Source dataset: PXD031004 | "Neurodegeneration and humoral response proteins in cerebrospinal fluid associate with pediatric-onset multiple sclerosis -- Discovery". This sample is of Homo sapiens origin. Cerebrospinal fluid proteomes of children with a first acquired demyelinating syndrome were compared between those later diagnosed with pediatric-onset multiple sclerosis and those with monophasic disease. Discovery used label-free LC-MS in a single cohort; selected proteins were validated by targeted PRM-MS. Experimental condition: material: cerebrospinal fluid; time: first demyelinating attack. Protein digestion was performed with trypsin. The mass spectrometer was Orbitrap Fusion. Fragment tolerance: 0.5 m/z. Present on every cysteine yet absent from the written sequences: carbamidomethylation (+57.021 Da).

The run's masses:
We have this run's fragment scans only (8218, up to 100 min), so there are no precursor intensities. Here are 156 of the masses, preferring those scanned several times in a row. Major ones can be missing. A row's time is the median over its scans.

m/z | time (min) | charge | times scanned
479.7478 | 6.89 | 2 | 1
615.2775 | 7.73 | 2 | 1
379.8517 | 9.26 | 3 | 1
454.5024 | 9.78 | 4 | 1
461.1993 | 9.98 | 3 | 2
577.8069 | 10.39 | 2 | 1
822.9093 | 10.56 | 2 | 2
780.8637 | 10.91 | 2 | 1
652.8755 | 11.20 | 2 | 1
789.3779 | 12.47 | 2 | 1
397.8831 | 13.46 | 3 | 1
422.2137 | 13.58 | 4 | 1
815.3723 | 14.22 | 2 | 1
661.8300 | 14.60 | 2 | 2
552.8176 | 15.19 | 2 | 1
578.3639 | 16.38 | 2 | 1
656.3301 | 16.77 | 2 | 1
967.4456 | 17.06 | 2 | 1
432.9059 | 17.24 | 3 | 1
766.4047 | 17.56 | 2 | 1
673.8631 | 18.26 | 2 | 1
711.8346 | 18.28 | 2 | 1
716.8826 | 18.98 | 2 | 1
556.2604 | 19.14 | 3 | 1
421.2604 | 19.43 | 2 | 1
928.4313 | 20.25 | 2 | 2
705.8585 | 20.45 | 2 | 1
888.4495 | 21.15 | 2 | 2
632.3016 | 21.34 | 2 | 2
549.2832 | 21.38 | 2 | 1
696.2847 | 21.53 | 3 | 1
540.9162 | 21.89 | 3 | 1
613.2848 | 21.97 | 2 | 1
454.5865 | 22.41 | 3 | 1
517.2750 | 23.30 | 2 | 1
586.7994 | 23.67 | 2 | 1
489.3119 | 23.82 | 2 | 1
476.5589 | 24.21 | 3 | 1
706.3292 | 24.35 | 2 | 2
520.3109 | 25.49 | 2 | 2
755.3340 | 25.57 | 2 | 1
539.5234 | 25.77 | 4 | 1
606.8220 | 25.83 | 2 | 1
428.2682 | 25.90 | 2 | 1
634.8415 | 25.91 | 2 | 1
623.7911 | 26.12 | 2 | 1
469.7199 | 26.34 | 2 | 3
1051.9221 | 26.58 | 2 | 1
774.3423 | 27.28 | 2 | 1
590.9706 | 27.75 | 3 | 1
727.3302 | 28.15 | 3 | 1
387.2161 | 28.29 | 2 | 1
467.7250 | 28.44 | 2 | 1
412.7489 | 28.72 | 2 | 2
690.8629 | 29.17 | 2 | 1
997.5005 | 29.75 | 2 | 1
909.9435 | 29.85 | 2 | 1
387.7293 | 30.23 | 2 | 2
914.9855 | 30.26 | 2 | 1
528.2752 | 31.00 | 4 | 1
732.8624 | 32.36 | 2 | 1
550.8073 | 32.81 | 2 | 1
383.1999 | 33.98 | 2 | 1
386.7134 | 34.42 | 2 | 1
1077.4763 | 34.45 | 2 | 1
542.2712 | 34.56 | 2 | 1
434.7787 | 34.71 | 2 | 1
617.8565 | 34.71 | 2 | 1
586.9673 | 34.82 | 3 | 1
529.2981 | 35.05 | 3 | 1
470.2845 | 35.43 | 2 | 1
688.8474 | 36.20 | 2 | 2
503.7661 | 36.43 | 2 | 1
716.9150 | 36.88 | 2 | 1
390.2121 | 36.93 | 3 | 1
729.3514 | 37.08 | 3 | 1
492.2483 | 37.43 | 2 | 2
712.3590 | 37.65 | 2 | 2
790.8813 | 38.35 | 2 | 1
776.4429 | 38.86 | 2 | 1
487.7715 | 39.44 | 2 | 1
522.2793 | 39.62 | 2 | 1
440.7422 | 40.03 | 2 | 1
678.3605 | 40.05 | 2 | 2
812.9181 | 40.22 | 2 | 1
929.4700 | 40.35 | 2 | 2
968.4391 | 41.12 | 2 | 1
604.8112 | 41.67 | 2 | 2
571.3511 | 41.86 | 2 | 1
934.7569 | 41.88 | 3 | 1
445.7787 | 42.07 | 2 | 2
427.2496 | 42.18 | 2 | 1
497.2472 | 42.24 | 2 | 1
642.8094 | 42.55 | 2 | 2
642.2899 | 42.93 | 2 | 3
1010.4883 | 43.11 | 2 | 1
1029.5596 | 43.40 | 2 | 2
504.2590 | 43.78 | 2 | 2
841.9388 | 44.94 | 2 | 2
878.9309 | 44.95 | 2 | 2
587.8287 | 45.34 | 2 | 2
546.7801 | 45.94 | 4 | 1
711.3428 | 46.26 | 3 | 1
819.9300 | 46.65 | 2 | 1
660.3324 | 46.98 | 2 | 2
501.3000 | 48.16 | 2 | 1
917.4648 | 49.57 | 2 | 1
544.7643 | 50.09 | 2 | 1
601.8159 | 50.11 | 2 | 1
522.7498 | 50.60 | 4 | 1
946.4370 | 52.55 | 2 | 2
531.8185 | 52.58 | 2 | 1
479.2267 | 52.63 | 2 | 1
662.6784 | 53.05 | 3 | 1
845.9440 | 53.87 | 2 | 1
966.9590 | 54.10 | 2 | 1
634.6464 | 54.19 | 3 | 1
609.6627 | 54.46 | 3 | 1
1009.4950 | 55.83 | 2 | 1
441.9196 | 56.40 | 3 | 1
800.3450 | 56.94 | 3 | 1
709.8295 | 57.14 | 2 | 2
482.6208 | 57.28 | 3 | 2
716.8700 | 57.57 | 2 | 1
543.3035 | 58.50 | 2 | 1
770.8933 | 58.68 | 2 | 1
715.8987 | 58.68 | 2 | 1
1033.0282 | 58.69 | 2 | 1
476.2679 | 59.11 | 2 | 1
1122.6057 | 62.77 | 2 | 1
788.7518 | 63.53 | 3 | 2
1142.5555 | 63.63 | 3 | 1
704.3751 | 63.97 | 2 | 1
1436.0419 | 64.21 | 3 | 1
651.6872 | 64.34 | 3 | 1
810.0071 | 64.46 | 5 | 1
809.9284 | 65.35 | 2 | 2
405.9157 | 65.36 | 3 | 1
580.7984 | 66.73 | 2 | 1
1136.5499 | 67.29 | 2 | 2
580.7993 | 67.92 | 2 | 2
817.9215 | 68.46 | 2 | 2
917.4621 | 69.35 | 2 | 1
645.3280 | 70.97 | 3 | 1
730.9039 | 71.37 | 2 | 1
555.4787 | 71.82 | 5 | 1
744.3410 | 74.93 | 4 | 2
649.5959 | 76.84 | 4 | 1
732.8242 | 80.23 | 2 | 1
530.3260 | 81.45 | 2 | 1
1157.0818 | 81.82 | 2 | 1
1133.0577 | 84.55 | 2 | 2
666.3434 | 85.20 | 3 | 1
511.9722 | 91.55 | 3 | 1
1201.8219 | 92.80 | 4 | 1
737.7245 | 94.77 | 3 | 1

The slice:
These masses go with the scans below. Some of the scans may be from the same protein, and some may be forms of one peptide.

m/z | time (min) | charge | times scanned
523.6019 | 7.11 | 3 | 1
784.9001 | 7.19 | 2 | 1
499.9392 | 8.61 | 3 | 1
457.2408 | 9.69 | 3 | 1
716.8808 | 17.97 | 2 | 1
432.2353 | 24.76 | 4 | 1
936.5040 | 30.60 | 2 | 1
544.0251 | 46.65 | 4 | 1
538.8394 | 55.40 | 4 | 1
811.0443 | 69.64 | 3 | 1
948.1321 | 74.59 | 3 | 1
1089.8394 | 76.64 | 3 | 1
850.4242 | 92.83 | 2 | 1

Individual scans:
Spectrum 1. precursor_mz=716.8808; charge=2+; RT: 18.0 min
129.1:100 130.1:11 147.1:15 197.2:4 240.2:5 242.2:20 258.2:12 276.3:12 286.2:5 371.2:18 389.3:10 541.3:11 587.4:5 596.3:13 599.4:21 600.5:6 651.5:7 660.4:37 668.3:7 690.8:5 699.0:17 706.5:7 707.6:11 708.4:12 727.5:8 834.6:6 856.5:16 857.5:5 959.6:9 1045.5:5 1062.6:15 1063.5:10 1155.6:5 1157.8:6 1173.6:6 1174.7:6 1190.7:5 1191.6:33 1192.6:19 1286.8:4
Putative IDs:
1. LQEMAGKRSGVEK: probable
Peaks accounted for:
129.1 100 y1-H2O
130.1 11 ?
147.1 15 y1
197.2 4 ?
240.2 5 ?
242.2 20 b2
258.2 12 y2-H2O
276.3 12 y2
286.2 5 ?
371.2 18 b3
389.3 10 ?
541.3 11 ?
587.4 5 y11-H2O²⁺
596.3 13 y11²⁺
599.4 21 ?
600.5 6 ?
651.5 7 y12-H2O²⁺
660.4 37 y12²⁺
668.3 7 ?
690.8 5 ?
699.0 17 ?
706.5 7 ?
707.6 11 ?
708.4 12 ?
727.5 8 ?
834.6 6 ?
856.5 16 ?
857.5 5 ?
959.6 9 ?
1045.5 5 y10-NH3
1062.6 15 y10
1063.5 10 y10 M+1
1155.6 5 ?
1157.8 6 b11
1173.6 6 y11-H2O
1174.7 6 y11-NH3
1190.7 5 ?
1191.6 33 y11
1192.6 19 y11 M+1
1286.8 4 b12

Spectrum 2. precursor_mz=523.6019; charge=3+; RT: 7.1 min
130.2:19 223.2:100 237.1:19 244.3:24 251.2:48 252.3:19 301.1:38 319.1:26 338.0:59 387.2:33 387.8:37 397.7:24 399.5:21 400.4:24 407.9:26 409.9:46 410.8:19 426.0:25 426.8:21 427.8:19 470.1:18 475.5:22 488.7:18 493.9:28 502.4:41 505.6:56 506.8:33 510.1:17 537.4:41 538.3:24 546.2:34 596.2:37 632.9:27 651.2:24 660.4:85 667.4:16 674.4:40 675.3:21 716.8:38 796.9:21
Putative IDs:
1. HIEGETEVHHRPK: confident
Peaks accounted for:
130.2 19 y1-NH3
223.2 100 a2
237.1 19 ?
244.3 24 y2
251.2 48 b2
252.3 19 ?
301.1 38 ?
319.1 26 ?
338.0 59 y5²⁺
387.2 33 y6²⁺
387.8 37 ?
397.7 24 ?
399.5 21 ?
400.4 24 y3
407.9 26 ?
409.9 46 ?
410.8 19 ?
426.0 25 ?
426.8 21 ?
427.8 19 ?
470.1 18 ?
475.5 22 ?
488.7 18 ?
493.9 28 ?
502.4 41 y8²⁺
505.6 56 ?
506.8 33 ?
510.1 17 ?
537.4 41 y4
538.3 24 ?
546.2 34 ?
596.2 37 ?
632.9 27 ?
651.2 24 ?
660.4 85 ?
667.4 16 b6
674.4 40 y5
675.3 21 y5 M+1
716.8 38 y12²⁺
796.9 21 ?

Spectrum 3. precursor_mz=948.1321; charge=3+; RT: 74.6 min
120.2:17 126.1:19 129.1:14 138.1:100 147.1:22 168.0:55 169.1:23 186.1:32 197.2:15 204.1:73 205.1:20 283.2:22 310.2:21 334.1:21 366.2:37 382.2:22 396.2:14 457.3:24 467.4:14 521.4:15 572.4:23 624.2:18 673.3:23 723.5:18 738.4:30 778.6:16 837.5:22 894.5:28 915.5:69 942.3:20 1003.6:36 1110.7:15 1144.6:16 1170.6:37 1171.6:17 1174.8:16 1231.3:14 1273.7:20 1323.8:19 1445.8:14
Putative IDs:
1. VPANLENVGFEVQTAEDDLKTDFYK: confident
Peaks accounted for:
120.2 17 immonium F
126.1 19 ?
129.1 14 y1-H2O
138.1 100 ?
147.1 22 y1
168.0 55 ?
169.1 23 ?
186.1 32 ?
197.2 15 b2
204.1 73 ?
205.1 20 ?
283.2 22 ?
310.2 21 y2
334.1 21 ?
366.2 37 ?
382.2 22 b4
396.2 14 ?
457.3 24 y3
467.4 14 a5
521.4 15 b10²⁺
572.4 23 y4
624.2 18 b6
673.3 23 y5
723.5 18 y12²⁺
738.4 30 b7
778.6 16 y13-H2O²⁺
837.5 22 b8
894.5 28 b9
915.5 69 y24³⁺
942.3 20 precursor-H2O³⁺
1003.6 36 y17²⁺
1110.7 15 ?
1144.6 16 y9
1170.6 37 b11
1171.6 17 b11 M+1
1174.8 16 y20²⁺
1231.3 14 y21²⁺
1273.7 20 y10
1323.8 19 y23²⁺
1445.8 14 y12

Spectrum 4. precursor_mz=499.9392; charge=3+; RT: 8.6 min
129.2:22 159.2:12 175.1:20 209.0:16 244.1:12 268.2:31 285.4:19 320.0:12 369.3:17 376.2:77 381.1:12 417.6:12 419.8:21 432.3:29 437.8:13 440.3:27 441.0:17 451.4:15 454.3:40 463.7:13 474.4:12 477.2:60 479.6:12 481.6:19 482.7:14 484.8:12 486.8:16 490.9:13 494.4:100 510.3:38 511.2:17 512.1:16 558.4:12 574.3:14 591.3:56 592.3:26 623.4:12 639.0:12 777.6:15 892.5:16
Putative IDs:
1. KRPKPGGWNTGGSR: confident
Peaks accounted for:
129.2 22 ?
159.2 12 immonium W
175.1 20 y1
209.0 16 ?
244.1 12 ?
268.2 31 b2-NH3
285.4 19 ?
320.0 12 ?
369.3 17 ?
376.2 77 y4
381.1 12 ?
417.6 12 y8²⁺
419.8 21 ?
432.3 29 ?
437.8 13 ?
440.3 27 ?
441.0 17 ?
451.4 15 ?
454.3 40 b8²⁺
463.7 13 ?
474.4 12 ?
477.2 60 y5
479.6 12 ?
481.6 19 ?
482.7 14 ?
484.8 12 ?
486.8 16 ?
490.9 13 ?
494.4 100 ?
510.3 38 b4
511.2 17 ?
512.1 16 ?
558.4 12 ?
574.3 14 y6-NH3
591.3 56 y6
592.3 26 y6 M+1
623.4 12 ?
639.0 12 ?
777.6 15 ?
892.5 16 ?

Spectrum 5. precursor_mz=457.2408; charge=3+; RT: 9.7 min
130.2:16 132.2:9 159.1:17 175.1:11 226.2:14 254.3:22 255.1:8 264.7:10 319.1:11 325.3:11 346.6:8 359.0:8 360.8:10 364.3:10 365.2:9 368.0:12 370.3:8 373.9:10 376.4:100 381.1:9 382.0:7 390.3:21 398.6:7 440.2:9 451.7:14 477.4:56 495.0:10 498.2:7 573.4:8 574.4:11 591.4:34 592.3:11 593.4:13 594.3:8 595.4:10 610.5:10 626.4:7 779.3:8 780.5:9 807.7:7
Compared with scan 4, the neutral mass is about 128.10 Da lighter. The peaks in common include scan 4's y4, y5 and y6. Shifted by that mass, divided by the ion's charge: scan 4's b8²⁺ to 390.3 (b7²⁺ here).
Putative IDs:
1. RPKPGGWNTGGSR: confident
Peaks accounted for:
130.2 16 ?
132.2 9 ?
159.1 17 immonium W
175.1 11 ?
226.2 14 a2
254.3 22 b2
255.1 8 ?
264.7 10 ?
319.1 11 y3
325.3 11 ?
346.6 8 ?
359.0 8 ?
360.8 10 ?
364.3 10 ?
365.2 9 ?
368.0 12 ?
370.3 8 ?
373.9 10 ?
376.4 100 y4
381.1 9 ?
382.0 7 ?
390.3 21 b7²⁺
398.6 7 ?
440.2 9 ?
451.7 14 precursor-H2O³⁺
477.4 56 y5
495.0 10 y10²⁺
498.2 7 b9²⁺
573.4 8 y6-H2O
574.4 11 y6-NH3
591.4 34 y6
592.3 11 y6 M+1
593.4 13 b6
594.3 8 ?
595.4 10 ?
610.5 10 ?
626.4 7 ?
779.3 8 ?
780.5 9 ?
807.7 7 ?

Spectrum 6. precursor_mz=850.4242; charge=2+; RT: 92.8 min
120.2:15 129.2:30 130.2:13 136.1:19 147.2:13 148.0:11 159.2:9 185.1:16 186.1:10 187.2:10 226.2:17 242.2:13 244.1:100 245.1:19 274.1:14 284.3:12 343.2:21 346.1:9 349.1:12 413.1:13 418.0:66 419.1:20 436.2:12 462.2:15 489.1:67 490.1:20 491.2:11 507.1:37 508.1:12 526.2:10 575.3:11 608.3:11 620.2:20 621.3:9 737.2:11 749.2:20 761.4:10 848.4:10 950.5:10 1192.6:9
Putative IDs:
1. KTNYLVM[Oxidation]GRDSGQSK: confident
Peaks accounted for:
120.2 15 ?
129.2 30 ?
130.2 13 ?
136.1 19 immonium Y
147.2 13 y1
148.0 11 ?
159.2 9 ?
185.1 16 ?
186.1 10 ?
187.2 10 ?
226.2 17 ?
242.2 13 ?
244.1 100 ?
245.1 19 ?
274.1 14 ?
284.3 12 ?
343.2 21 ?
346.1 9 ?
349.1 12 ?
413.1 13 ?
418.0 66 y8²⁺
419.1 20 ?
436.2 12 ?
462.2 15 b8²⁺
489.1 67 b4-H2O
490.1 20 ?
491.2 11 ?
507.1 37 b4
508.1 12 b4 M+1
526.2 10 ?
575.3 11 ?
608.3 11 ?
620.2 20 b5
621.3 9 ?
737.2 11 ?
749.2 20 ?
761.4 10 ?
848.4 10 b7-H2O
950.5 10 ?
1192.6 9 ?

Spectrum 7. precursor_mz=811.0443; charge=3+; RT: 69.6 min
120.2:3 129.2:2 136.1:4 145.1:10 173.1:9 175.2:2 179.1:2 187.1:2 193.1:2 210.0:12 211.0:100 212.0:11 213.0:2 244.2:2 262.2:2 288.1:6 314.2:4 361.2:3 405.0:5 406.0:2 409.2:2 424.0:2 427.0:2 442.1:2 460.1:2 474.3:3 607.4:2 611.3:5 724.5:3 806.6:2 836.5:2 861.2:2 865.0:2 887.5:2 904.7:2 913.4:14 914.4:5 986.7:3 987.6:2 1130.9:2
Putative IDs:
1. QCGHQISACHRDIYKGVDMR: probable
Peaks accounted for:
120.2 3 ?
129.2 2 ?
136.1 4 immonium Y
145.1 10 b2²⁺
173.1 9 ?
175.2 2 y1
179.1 2 ?
187.1 2 ?
193.1 2 ?
210.0 12 ?
211.0 100 y3²⁺
212.0 11 ?
213.0 2 ?
244.2 2 ?
262.2 2 ?
288.1 6 y2-H2O
314.2 4 ?
361.2 3 ?
405.0 5 ?
406.0 2 ?
409.2 2 ?
424.0 2 ?
427.0 2 ?
442.1 2 ?
460.1 2 ?
474.3 3 ?
607.4 2 ?
611.3 5 b5
724.5 3 b6
806.6 2 ?
836.5 2 ?
861.2 2 ?
865.0 2 ?
887.5 2 ?
904.7 2 ?
913.4 14 ?
914.4 5 ?
986.7 3 ?
987.6 2 ?
1130.9 2 ?

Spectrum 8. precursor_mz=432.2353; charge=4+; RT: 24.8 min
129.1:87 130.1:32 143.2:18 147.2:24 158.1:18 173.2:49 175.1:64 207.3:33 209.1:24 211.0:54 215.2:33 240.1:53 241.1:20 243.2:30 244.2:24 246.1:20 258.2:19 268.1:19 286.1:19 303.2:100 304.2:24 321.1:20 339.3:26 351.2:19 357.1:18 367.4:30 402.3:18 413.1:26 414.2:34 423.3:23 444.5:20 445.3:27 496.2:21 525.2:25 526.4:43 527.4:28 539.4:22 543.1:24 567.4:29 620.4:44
Putative IDs:
1. TLTIGSAGKTFSATGWK: possible
2. WIGSETDLEPPVVKR: unlikely
Peaks accounted for (top candidate):
129.1 87 y1-H2O
130.1 32 ?
143.2 18 ?
147.2 24 y1
158.1 18 ?
173.2 49 ?
175.1 64 ?
207.3 33 ?
209.1 24 ?
211.0 54 ?
215.2 33 b2
240.1 53 ?
241.1 20 ?
243.2 30 ?
244.2 24 ?
246.1 20 y4²⁺
258.2 19 ?
268.1 19 ?
286.1 19 ?
303.2 100 ?
304.2 24 ?
321.1 20 ?
339.3 26 ?
351.2 19 b8²⁺
357.1 18 ?
367.4 30 ?
402.3 18 ?
413.1 26 ?
414.2 34 ?
423.3 23 ?
444.5 20 ?
445.3 27 ?
496.2 21 ?
525.2 25 ?
526.4 43 ?
527.4 28 ?
539.4 22 b11²⁺
543.1 24 ?
567.4 29 ?
620.4 44 ?

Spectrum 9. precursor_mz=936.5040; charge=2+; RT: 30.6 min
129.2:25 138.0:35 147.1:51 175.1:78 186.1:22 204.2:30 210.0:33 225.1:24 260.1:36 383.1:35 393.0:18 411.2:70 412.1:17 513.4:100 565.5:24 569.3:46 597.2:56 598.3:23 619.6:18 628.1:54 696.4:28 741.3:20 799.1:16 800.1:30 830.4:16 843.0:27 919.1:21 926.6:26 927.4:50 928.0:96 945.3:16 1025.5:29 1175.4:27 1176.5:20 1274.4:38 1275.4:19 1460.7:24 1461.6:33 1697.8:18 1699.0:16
Putative IDs:
1. HEGSFIQGAEKSISLIR: probable
Peaks accounted for:
129.2 25 ?
138.0 35 ?
147.1 51 ?
175.1 78 y1
186.1 22 ?
204.2 30 ?
210.0 33 ?
225.1 24 ?
260.1 36 ?
383.1 35 y3-H2O or a4
393.0 18 b4-H2O
411.2 70 b4
412.1 17 b4 M+1
513.4 100 ?
565.5 24 ?
569.3 46 ?
597.2 56 ?
598.3 23 ?
619.6 18 ?
628.1 54 ?
696.4 28 ?
741.3 20 ?
799.1 16 b7
800.1 30 ?
830.4 16 ?
843.0 27 ?
919.1 21 ?
926.6 26 ?
927.4 50 ?
928.0 96 ?
945.3 16 y8
1025.5 29 ?
1175.4 27 ?
1176.5 20 ?
1274.4 38 ?
1275.4 19 ?
1460.7 24 ?
1461.6 33 y13
1697.8 18 b16
1699.0 16 ?

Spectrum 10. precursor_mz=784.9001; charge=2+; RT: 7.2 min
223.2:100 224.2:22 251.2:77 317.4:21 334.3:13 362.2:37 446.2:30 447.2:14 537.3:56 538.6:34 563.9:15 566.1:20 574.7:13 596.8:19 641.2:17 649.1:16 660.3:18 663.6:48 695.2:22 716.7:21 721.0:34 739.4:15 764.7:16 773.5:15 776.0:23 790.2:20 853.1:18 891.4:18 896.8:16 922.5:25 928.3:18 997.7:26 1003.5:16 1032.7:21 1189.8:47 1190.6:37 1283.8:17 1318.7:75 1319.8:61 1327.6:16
The same neutral mass as scan 2, at another charge and at about the same time. Shared peaks include that scan's b2, y4 and y12²⁺.
Putative IDs:
1. HIEGETEVHHRPK: confident
Peaks accounted for:
223.2 100 a2
224.2 22 ?
251.2 77 b2
317.4 21 ?
334.3 13 b6²⁺
362.2 37 b3-H2O
446.2 30 ?
447.2 14 ?
537.3 56 y4
538.6 34 ?
563.9 15 ?
566.1 20 b5
574.7 13 ?
596.8 19 ?
641.2 17 ?
649.1 16 ?
660.3 18 y11²⁺
663.6 48 b11²⁺
695.2 22 ?
716.7 21 y12²⁺
721.0 34 ?
739.4 15 ?
764.7 16 ?
773.5 15 y6
776.0 23 precursor-H2O²⁺
790.2 20 ?
853.1 18 ?
891.4 18 ?
896.8 16 ?
922.5 25 ?
928.3 18 ?
997.7 26 ?
1003.5 16 y8
1032.7 21 b9
1189.8 47 y10
1190.6 37 y10 M+1
1283.8 17 ?
1318.7 75 y11
1319.8 61 y11 M+1
1327.6 16 ?

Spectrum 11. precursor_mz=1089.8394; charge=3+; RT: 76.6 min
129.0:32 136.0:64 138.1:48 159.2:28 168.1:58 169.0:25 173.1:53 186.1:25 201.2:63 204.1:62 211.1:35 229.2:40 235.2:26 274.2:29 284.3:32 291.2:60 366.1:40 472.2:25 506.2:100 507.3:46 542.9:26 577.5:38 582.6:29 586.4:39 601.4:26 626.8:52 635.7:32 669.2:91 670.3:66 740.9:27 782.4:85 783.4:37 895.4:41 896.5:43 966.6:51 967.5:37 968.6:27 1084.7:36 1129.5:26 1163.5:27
Putative IDs: no confident match

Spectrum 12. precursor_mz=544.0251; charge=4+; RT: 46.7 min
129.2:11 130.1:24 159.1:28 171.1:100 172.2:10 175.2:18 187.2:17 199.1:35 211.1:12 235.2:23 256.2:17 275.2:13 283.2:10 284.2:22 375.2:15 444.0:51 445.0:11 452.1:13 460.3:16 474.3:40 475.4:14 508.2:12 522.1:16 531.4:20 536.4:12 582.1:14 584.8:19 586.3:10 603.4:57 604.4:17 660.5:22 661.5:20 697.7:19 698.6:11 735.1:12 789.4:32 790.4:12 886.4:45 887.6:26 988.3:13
Putative IDs:
1. VVGGCVAHPHSWPWQ[Deamidated]VSLR: confident
Peaks accounted for:
129.2 11 ?
130.1 24 ?
159.1 28 immonium W
171.1 100 a2
172.2 10 ?
175.2 18 y1
187.2 17 ?
199.1 35 b2
211.1 12 ?
235.2 23 ?
256.2 17 b3
275.2 13 ?
283.2 10 ?
284.2 22 ?
375.2 15 y3
444.0 51 y7²⁺
445.0 11 ?
452.1 13 ?
460.3 16 ?
474.3 40 y4
475.4 14 y4 M+1
508.2 12 b10²⁺
522.1 16 ?
531.4 20 ?
536.4 12 ?
582.1 14 ?
584.8 19 ?
586.3 10 y5-NH3
603.4 57 y5
604.4 17 y5 M+1
660.5 22 ?
661.5 20 ?
697.7 19 y11²⁺
698.6 11 ?
735.1 12 ?
789.4 32 y6
790.4 12 y6 M+1
886.4 45 y7
887.6 26 y7 M+1
988.3 13 y17²⁺

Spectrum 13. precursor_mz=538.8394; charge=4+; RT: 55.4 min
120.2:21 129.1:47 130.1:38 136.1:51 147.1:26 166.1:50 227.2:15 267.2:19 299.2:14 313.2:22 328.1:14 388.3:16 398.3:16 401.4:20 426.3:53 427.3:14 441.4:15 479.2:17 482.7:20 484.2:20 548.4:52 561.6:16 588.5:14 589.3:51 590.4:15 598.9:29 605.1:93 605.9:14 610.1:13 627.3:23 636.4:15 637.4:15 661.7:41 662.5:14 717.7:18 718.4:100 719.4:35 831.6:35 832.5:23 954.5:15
Putative IDs:
1. RLGVYELLLKVRPQQLVK: confident
Peaks accounted for:
120.2 21 ?
129.1 47 a1 or y1-H2O
130.1 38 ?
136.1 51 immonium Y
147.1 26 y1
166.1 50 ?
227.2 15 ?
267.2 19 ?
299.2 14 ?
313.2 22 ?
328.1 14 ?
388.3 16 ?
398.3 16 a4
401.4 20 ?
426.3 53 b4
427.3 14 b4 M+1
441.4 15 y11³⁺
479.2 17 y12³⁺
482.7 20 ?
484.2 20 ?
548.4 52 y9²⁺
561.6 16 ?
588.5 14 ?
589.3 51 b5
590.4 15 b5 M+1
598.9 29 b15³⁺
605.1 93 y10²⁺
605.9 14 ?
610.1 13 ?
627.3 23 ?
636.4 15 ?
637.4 15 ?
661.7 41 y11²⁺
662.5 14 ?
717.7 18 ?
718.4 100 b6
719.4 35 b6 M+1
831.6 35 b7
832.5 23 b7 M+1
954.5 15 b16²⁺

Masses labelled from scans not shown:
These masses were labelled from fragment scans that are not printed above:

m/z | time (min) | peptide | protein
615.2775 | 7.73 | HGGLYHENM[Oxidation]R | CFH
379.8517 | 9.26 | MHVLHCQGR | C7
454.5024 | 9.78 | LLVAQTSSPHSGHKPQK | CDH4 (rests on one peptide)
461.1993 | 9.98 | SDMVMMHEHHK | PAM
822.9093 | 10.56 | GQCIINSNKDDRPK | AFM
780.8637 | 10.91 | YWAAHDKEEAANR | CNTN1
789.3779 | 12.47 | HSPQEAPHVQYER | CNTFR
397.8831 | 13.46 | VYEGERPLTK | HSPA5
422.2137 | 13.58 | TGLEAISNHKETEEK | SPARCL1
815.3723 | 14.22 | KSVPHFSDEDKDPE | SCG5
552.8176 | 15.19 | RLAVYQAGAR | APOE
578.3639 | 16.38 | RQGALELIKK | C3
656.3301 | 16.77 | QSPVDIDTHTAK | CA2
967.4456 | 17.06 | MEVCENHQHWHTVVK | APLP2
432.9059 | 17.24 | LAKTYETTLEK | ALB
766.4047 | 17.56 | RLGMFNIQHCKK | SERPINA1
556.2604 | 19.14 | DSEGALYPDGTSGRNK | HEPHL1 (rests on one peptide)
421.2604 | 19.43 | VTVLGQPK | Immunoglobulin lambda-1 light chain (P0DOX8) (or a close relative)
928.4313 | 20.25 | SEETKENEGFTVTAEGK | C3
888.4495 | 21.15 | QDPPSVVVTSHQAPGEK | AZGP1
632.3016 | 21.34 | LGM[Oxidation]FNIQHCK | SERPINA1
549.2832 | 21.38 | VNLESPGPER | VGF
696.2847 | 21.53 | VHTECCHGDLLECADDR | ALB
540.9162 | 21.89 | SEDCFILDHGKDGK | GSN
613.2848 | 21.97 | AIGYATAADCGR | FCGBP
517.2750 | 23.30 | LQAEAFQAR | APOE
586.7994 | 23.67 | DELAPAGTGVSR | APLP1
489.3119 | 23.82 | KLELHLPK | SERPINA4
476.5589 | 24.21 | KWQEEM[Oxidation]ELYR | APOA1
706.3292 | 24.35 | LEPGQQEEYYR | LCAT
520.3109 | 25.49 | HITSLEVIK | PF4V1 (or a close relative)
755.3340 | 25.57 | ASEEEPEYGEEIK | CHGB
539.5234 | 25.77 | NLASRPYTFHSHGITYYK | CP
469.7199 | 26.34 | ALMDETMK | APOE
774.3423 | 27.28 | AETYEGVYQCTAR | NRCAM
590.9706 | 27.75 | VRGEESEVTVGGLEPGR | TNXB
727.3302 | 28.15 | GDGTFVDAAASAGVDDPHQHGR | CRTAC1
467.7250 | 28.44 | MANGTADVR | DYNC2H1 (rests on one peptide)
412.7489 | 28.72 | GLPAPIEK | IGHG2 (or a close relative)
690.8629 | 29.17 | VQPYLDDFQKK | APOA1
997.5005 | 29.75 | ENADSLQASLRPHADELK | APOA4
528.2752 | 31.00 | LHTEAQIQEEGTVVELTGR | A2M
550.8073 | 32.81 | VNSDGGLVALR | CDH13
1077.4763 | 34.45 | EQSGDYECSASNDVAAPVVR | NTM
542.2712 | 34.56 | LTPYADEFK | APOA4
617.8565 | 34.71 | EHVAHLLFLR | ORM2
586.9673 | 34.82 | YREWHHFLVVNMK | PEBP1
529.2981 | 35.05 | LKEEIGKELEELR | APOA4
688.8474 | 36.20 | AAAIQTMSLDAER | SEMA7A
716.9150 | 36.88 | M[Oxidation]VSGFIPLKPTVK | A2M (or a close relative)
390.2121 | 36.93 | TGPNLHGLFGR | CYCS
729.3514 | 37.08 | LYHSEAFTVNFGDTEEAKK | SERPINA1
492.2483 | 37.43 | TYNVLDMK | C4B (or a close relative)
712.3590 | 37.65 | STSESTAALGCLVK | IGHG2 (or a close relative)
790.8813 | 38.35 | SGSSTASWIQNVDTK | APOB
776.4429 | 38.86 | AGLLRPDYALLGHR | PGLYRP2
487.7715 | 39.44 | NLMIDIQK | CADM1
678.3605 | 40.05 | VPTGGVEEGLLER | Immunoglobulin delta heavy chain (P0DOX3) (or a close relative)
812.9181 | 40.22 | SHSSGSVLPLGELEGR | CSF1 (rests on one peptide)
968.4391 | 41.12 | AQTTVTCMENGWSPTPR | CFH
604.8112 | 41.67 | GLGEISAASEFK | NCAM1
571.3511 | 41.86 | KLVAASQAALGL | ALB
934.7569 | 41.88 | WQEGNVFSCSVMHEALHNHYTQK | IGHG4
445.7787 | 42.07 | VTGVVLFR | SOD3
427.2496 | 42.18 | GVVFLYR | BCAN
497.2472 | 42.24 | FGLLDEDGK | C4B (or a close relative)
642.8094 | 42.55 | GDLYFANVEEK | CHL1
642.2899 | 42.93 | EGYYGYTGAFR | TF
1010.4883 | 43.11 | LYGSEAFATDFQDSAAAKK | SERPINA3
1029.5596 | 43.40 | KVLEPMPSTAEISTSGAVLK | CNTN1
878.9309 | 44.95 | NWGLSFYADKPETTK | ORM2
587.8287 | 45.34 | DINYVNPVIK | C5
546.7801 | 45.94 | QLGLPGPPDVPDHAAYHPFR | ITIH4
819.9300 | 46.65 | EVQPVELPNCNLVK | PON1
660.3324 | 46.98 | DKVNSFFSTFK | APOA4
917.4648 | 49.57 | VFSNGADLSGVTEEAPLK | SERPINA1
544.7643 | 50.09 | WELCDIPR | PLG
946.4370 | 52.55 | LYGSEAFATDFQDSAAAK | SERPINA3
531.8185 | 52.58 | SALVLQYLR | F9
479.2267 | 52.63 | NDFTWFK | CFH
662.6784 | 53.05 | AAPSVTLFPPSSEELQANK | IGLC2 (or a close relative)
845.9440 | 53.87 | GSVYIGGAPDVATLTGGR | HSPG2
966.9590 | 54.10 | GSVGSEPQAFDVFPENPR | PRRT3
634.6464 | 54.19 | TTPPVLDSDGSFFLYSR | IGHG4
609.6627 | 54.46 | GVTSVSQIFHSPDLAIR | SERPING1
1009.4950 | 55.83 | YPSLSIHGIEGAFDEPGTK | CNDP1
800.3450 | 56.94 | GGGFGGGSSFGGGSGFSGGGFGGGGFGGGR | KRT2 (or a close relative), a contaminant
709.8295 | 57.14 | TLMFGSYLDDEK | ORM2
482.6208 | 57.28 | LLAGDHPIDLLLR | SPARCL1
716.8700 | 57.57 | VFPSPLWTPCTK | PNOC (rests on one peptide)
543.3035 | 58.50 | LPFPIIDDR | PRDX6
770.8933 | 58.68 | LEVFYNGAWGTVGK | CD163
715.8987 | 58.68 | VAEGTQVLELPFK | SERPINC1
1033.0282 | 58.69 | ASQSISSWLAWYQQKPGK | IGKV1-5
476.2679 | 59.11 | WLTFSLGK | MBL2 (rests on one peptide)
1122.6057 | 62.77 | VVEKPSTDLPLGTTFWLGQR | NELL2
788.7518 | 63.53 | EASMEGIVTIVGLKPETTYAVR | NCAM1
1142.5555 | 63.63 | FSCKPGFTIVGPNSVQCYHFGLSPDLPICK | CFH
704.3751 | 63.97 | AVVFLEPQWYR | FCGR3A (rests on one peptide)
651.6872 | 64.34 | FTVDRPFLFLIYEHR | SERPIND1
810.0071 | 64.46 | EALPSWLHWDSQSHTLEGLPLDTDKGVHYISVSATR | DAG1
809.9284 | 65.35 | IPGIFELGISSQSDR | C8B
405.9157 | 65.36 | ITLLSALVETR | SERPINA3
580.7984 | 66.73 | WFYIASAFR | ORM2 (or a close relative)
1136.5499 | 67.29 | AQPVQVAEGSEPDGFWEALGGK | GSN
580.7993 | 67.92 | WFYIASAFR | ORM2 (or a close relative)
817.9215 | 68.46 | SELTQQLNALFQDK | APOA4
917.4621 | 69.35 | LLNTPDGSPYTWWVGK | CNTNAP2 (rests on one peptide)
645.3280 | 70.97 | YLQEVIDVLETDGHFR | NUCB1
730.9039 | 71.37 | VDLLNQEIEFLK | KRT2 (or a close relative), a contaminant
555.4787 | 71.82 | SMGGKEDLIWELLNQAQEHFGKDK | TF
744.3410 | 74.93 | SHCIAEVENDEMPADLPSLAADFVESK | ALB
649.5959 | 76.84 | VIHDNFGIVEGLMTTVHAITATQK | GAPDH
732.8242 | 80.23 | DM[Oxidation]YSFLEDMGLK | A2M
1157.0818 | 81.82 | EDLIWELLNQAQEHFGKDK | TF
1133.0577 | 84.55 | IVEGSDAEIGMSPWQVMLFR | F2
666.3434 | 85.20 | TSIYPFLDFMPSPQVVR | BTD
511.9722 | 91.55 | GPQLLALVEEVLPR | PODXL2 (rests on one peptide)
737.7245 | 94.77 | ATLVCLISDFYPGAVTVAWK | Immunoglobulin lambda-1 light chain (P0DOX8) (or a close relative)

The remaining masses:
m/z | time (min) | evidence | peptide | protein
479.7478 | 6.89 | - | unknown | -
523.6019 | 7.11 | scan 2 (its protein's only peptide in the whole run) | HIEGETEVHHRPK | CDH18 (rests on one peptide)
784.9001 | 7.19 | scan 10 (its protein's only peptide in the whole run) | HIEGETEVHHRPK | CDH18 (rests on one peptide)
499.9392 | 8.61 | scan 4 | KRPKPGGWNTGGSR | PRNP
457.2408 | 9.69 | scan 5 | RPKPGGWNTGGSR | PRNP
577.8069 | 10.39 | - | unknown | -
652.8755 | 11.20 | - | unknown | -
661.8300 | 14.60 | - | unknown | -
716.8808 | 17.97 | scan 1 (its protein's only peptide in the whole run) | LQEMAGKRSGVEK | EVPL (rests on one peptide)
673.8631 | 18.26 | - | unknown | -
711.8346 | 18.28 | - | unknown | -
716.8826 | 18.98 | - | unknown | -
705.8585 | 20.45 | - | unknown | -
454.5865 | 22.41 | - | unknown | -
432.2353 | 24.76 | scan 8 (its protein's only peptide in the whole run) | TLTIGSAGKTFSATGWK (uncertain) | KYAT1, if the peptide is right (rests on one peptide)
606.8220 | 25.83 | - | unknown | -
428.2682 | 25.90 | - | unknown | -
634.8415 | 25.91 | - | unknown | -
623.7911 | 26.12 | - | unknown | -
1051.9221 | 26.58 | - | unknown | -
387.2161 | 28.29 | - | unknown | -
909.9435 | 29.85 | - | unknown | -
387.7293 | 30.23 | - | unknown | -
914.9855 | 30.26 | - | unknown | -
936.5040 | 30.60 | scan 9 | HEGSFIQGAEKSISLIR | C6
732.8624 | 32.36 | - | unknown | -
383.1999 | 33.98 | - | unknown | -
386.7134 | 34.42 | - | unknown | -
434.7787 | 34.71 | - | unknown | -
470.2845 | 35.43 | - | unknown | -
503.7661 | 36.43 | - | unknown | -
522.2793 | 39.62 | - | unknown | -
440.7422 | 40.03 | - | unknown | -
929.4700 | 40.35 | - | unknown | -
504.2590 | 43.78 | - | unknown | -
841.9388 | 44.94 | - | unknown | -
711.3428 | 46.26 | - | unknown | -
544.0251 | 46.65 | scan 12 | VVGGCVAHPHSWPWQ[Deamidated]VSLR | PLG
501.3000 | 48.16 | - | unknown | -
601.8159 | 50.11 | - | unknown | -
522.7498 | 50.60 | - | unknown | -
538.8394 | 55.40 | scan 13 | RLGVYELLLKVRPQQLVK | ITIH4
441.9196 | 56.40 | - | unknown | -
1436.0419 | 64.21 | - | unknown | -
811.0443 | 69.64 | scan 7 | QCGHQISACHRDIYKGVDMR | KLKB1
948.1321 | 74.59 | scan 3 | VPANLENVGFEVQTAEDDLKTDFYK | C6
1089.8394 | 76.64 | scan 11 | unknown | -
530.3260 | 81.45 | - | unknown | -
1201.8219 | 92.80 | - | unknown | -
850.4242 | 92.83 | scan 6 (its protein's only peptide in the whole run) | KTNYLVM[Oxidation]GRDSGQSK | RFC1 (rests on one peptide)

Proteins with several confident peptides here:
- Scans 3 and 9: 2 peptides of Complement component C6 (C6, P13671). These scans cover residues 232-256 and 429-445 of its 934 residues.
- Scans 4 and 5: 2 peptides of Major prion protein (PRNP, P04156). These scans cover residues 24-37 of its 253 residues.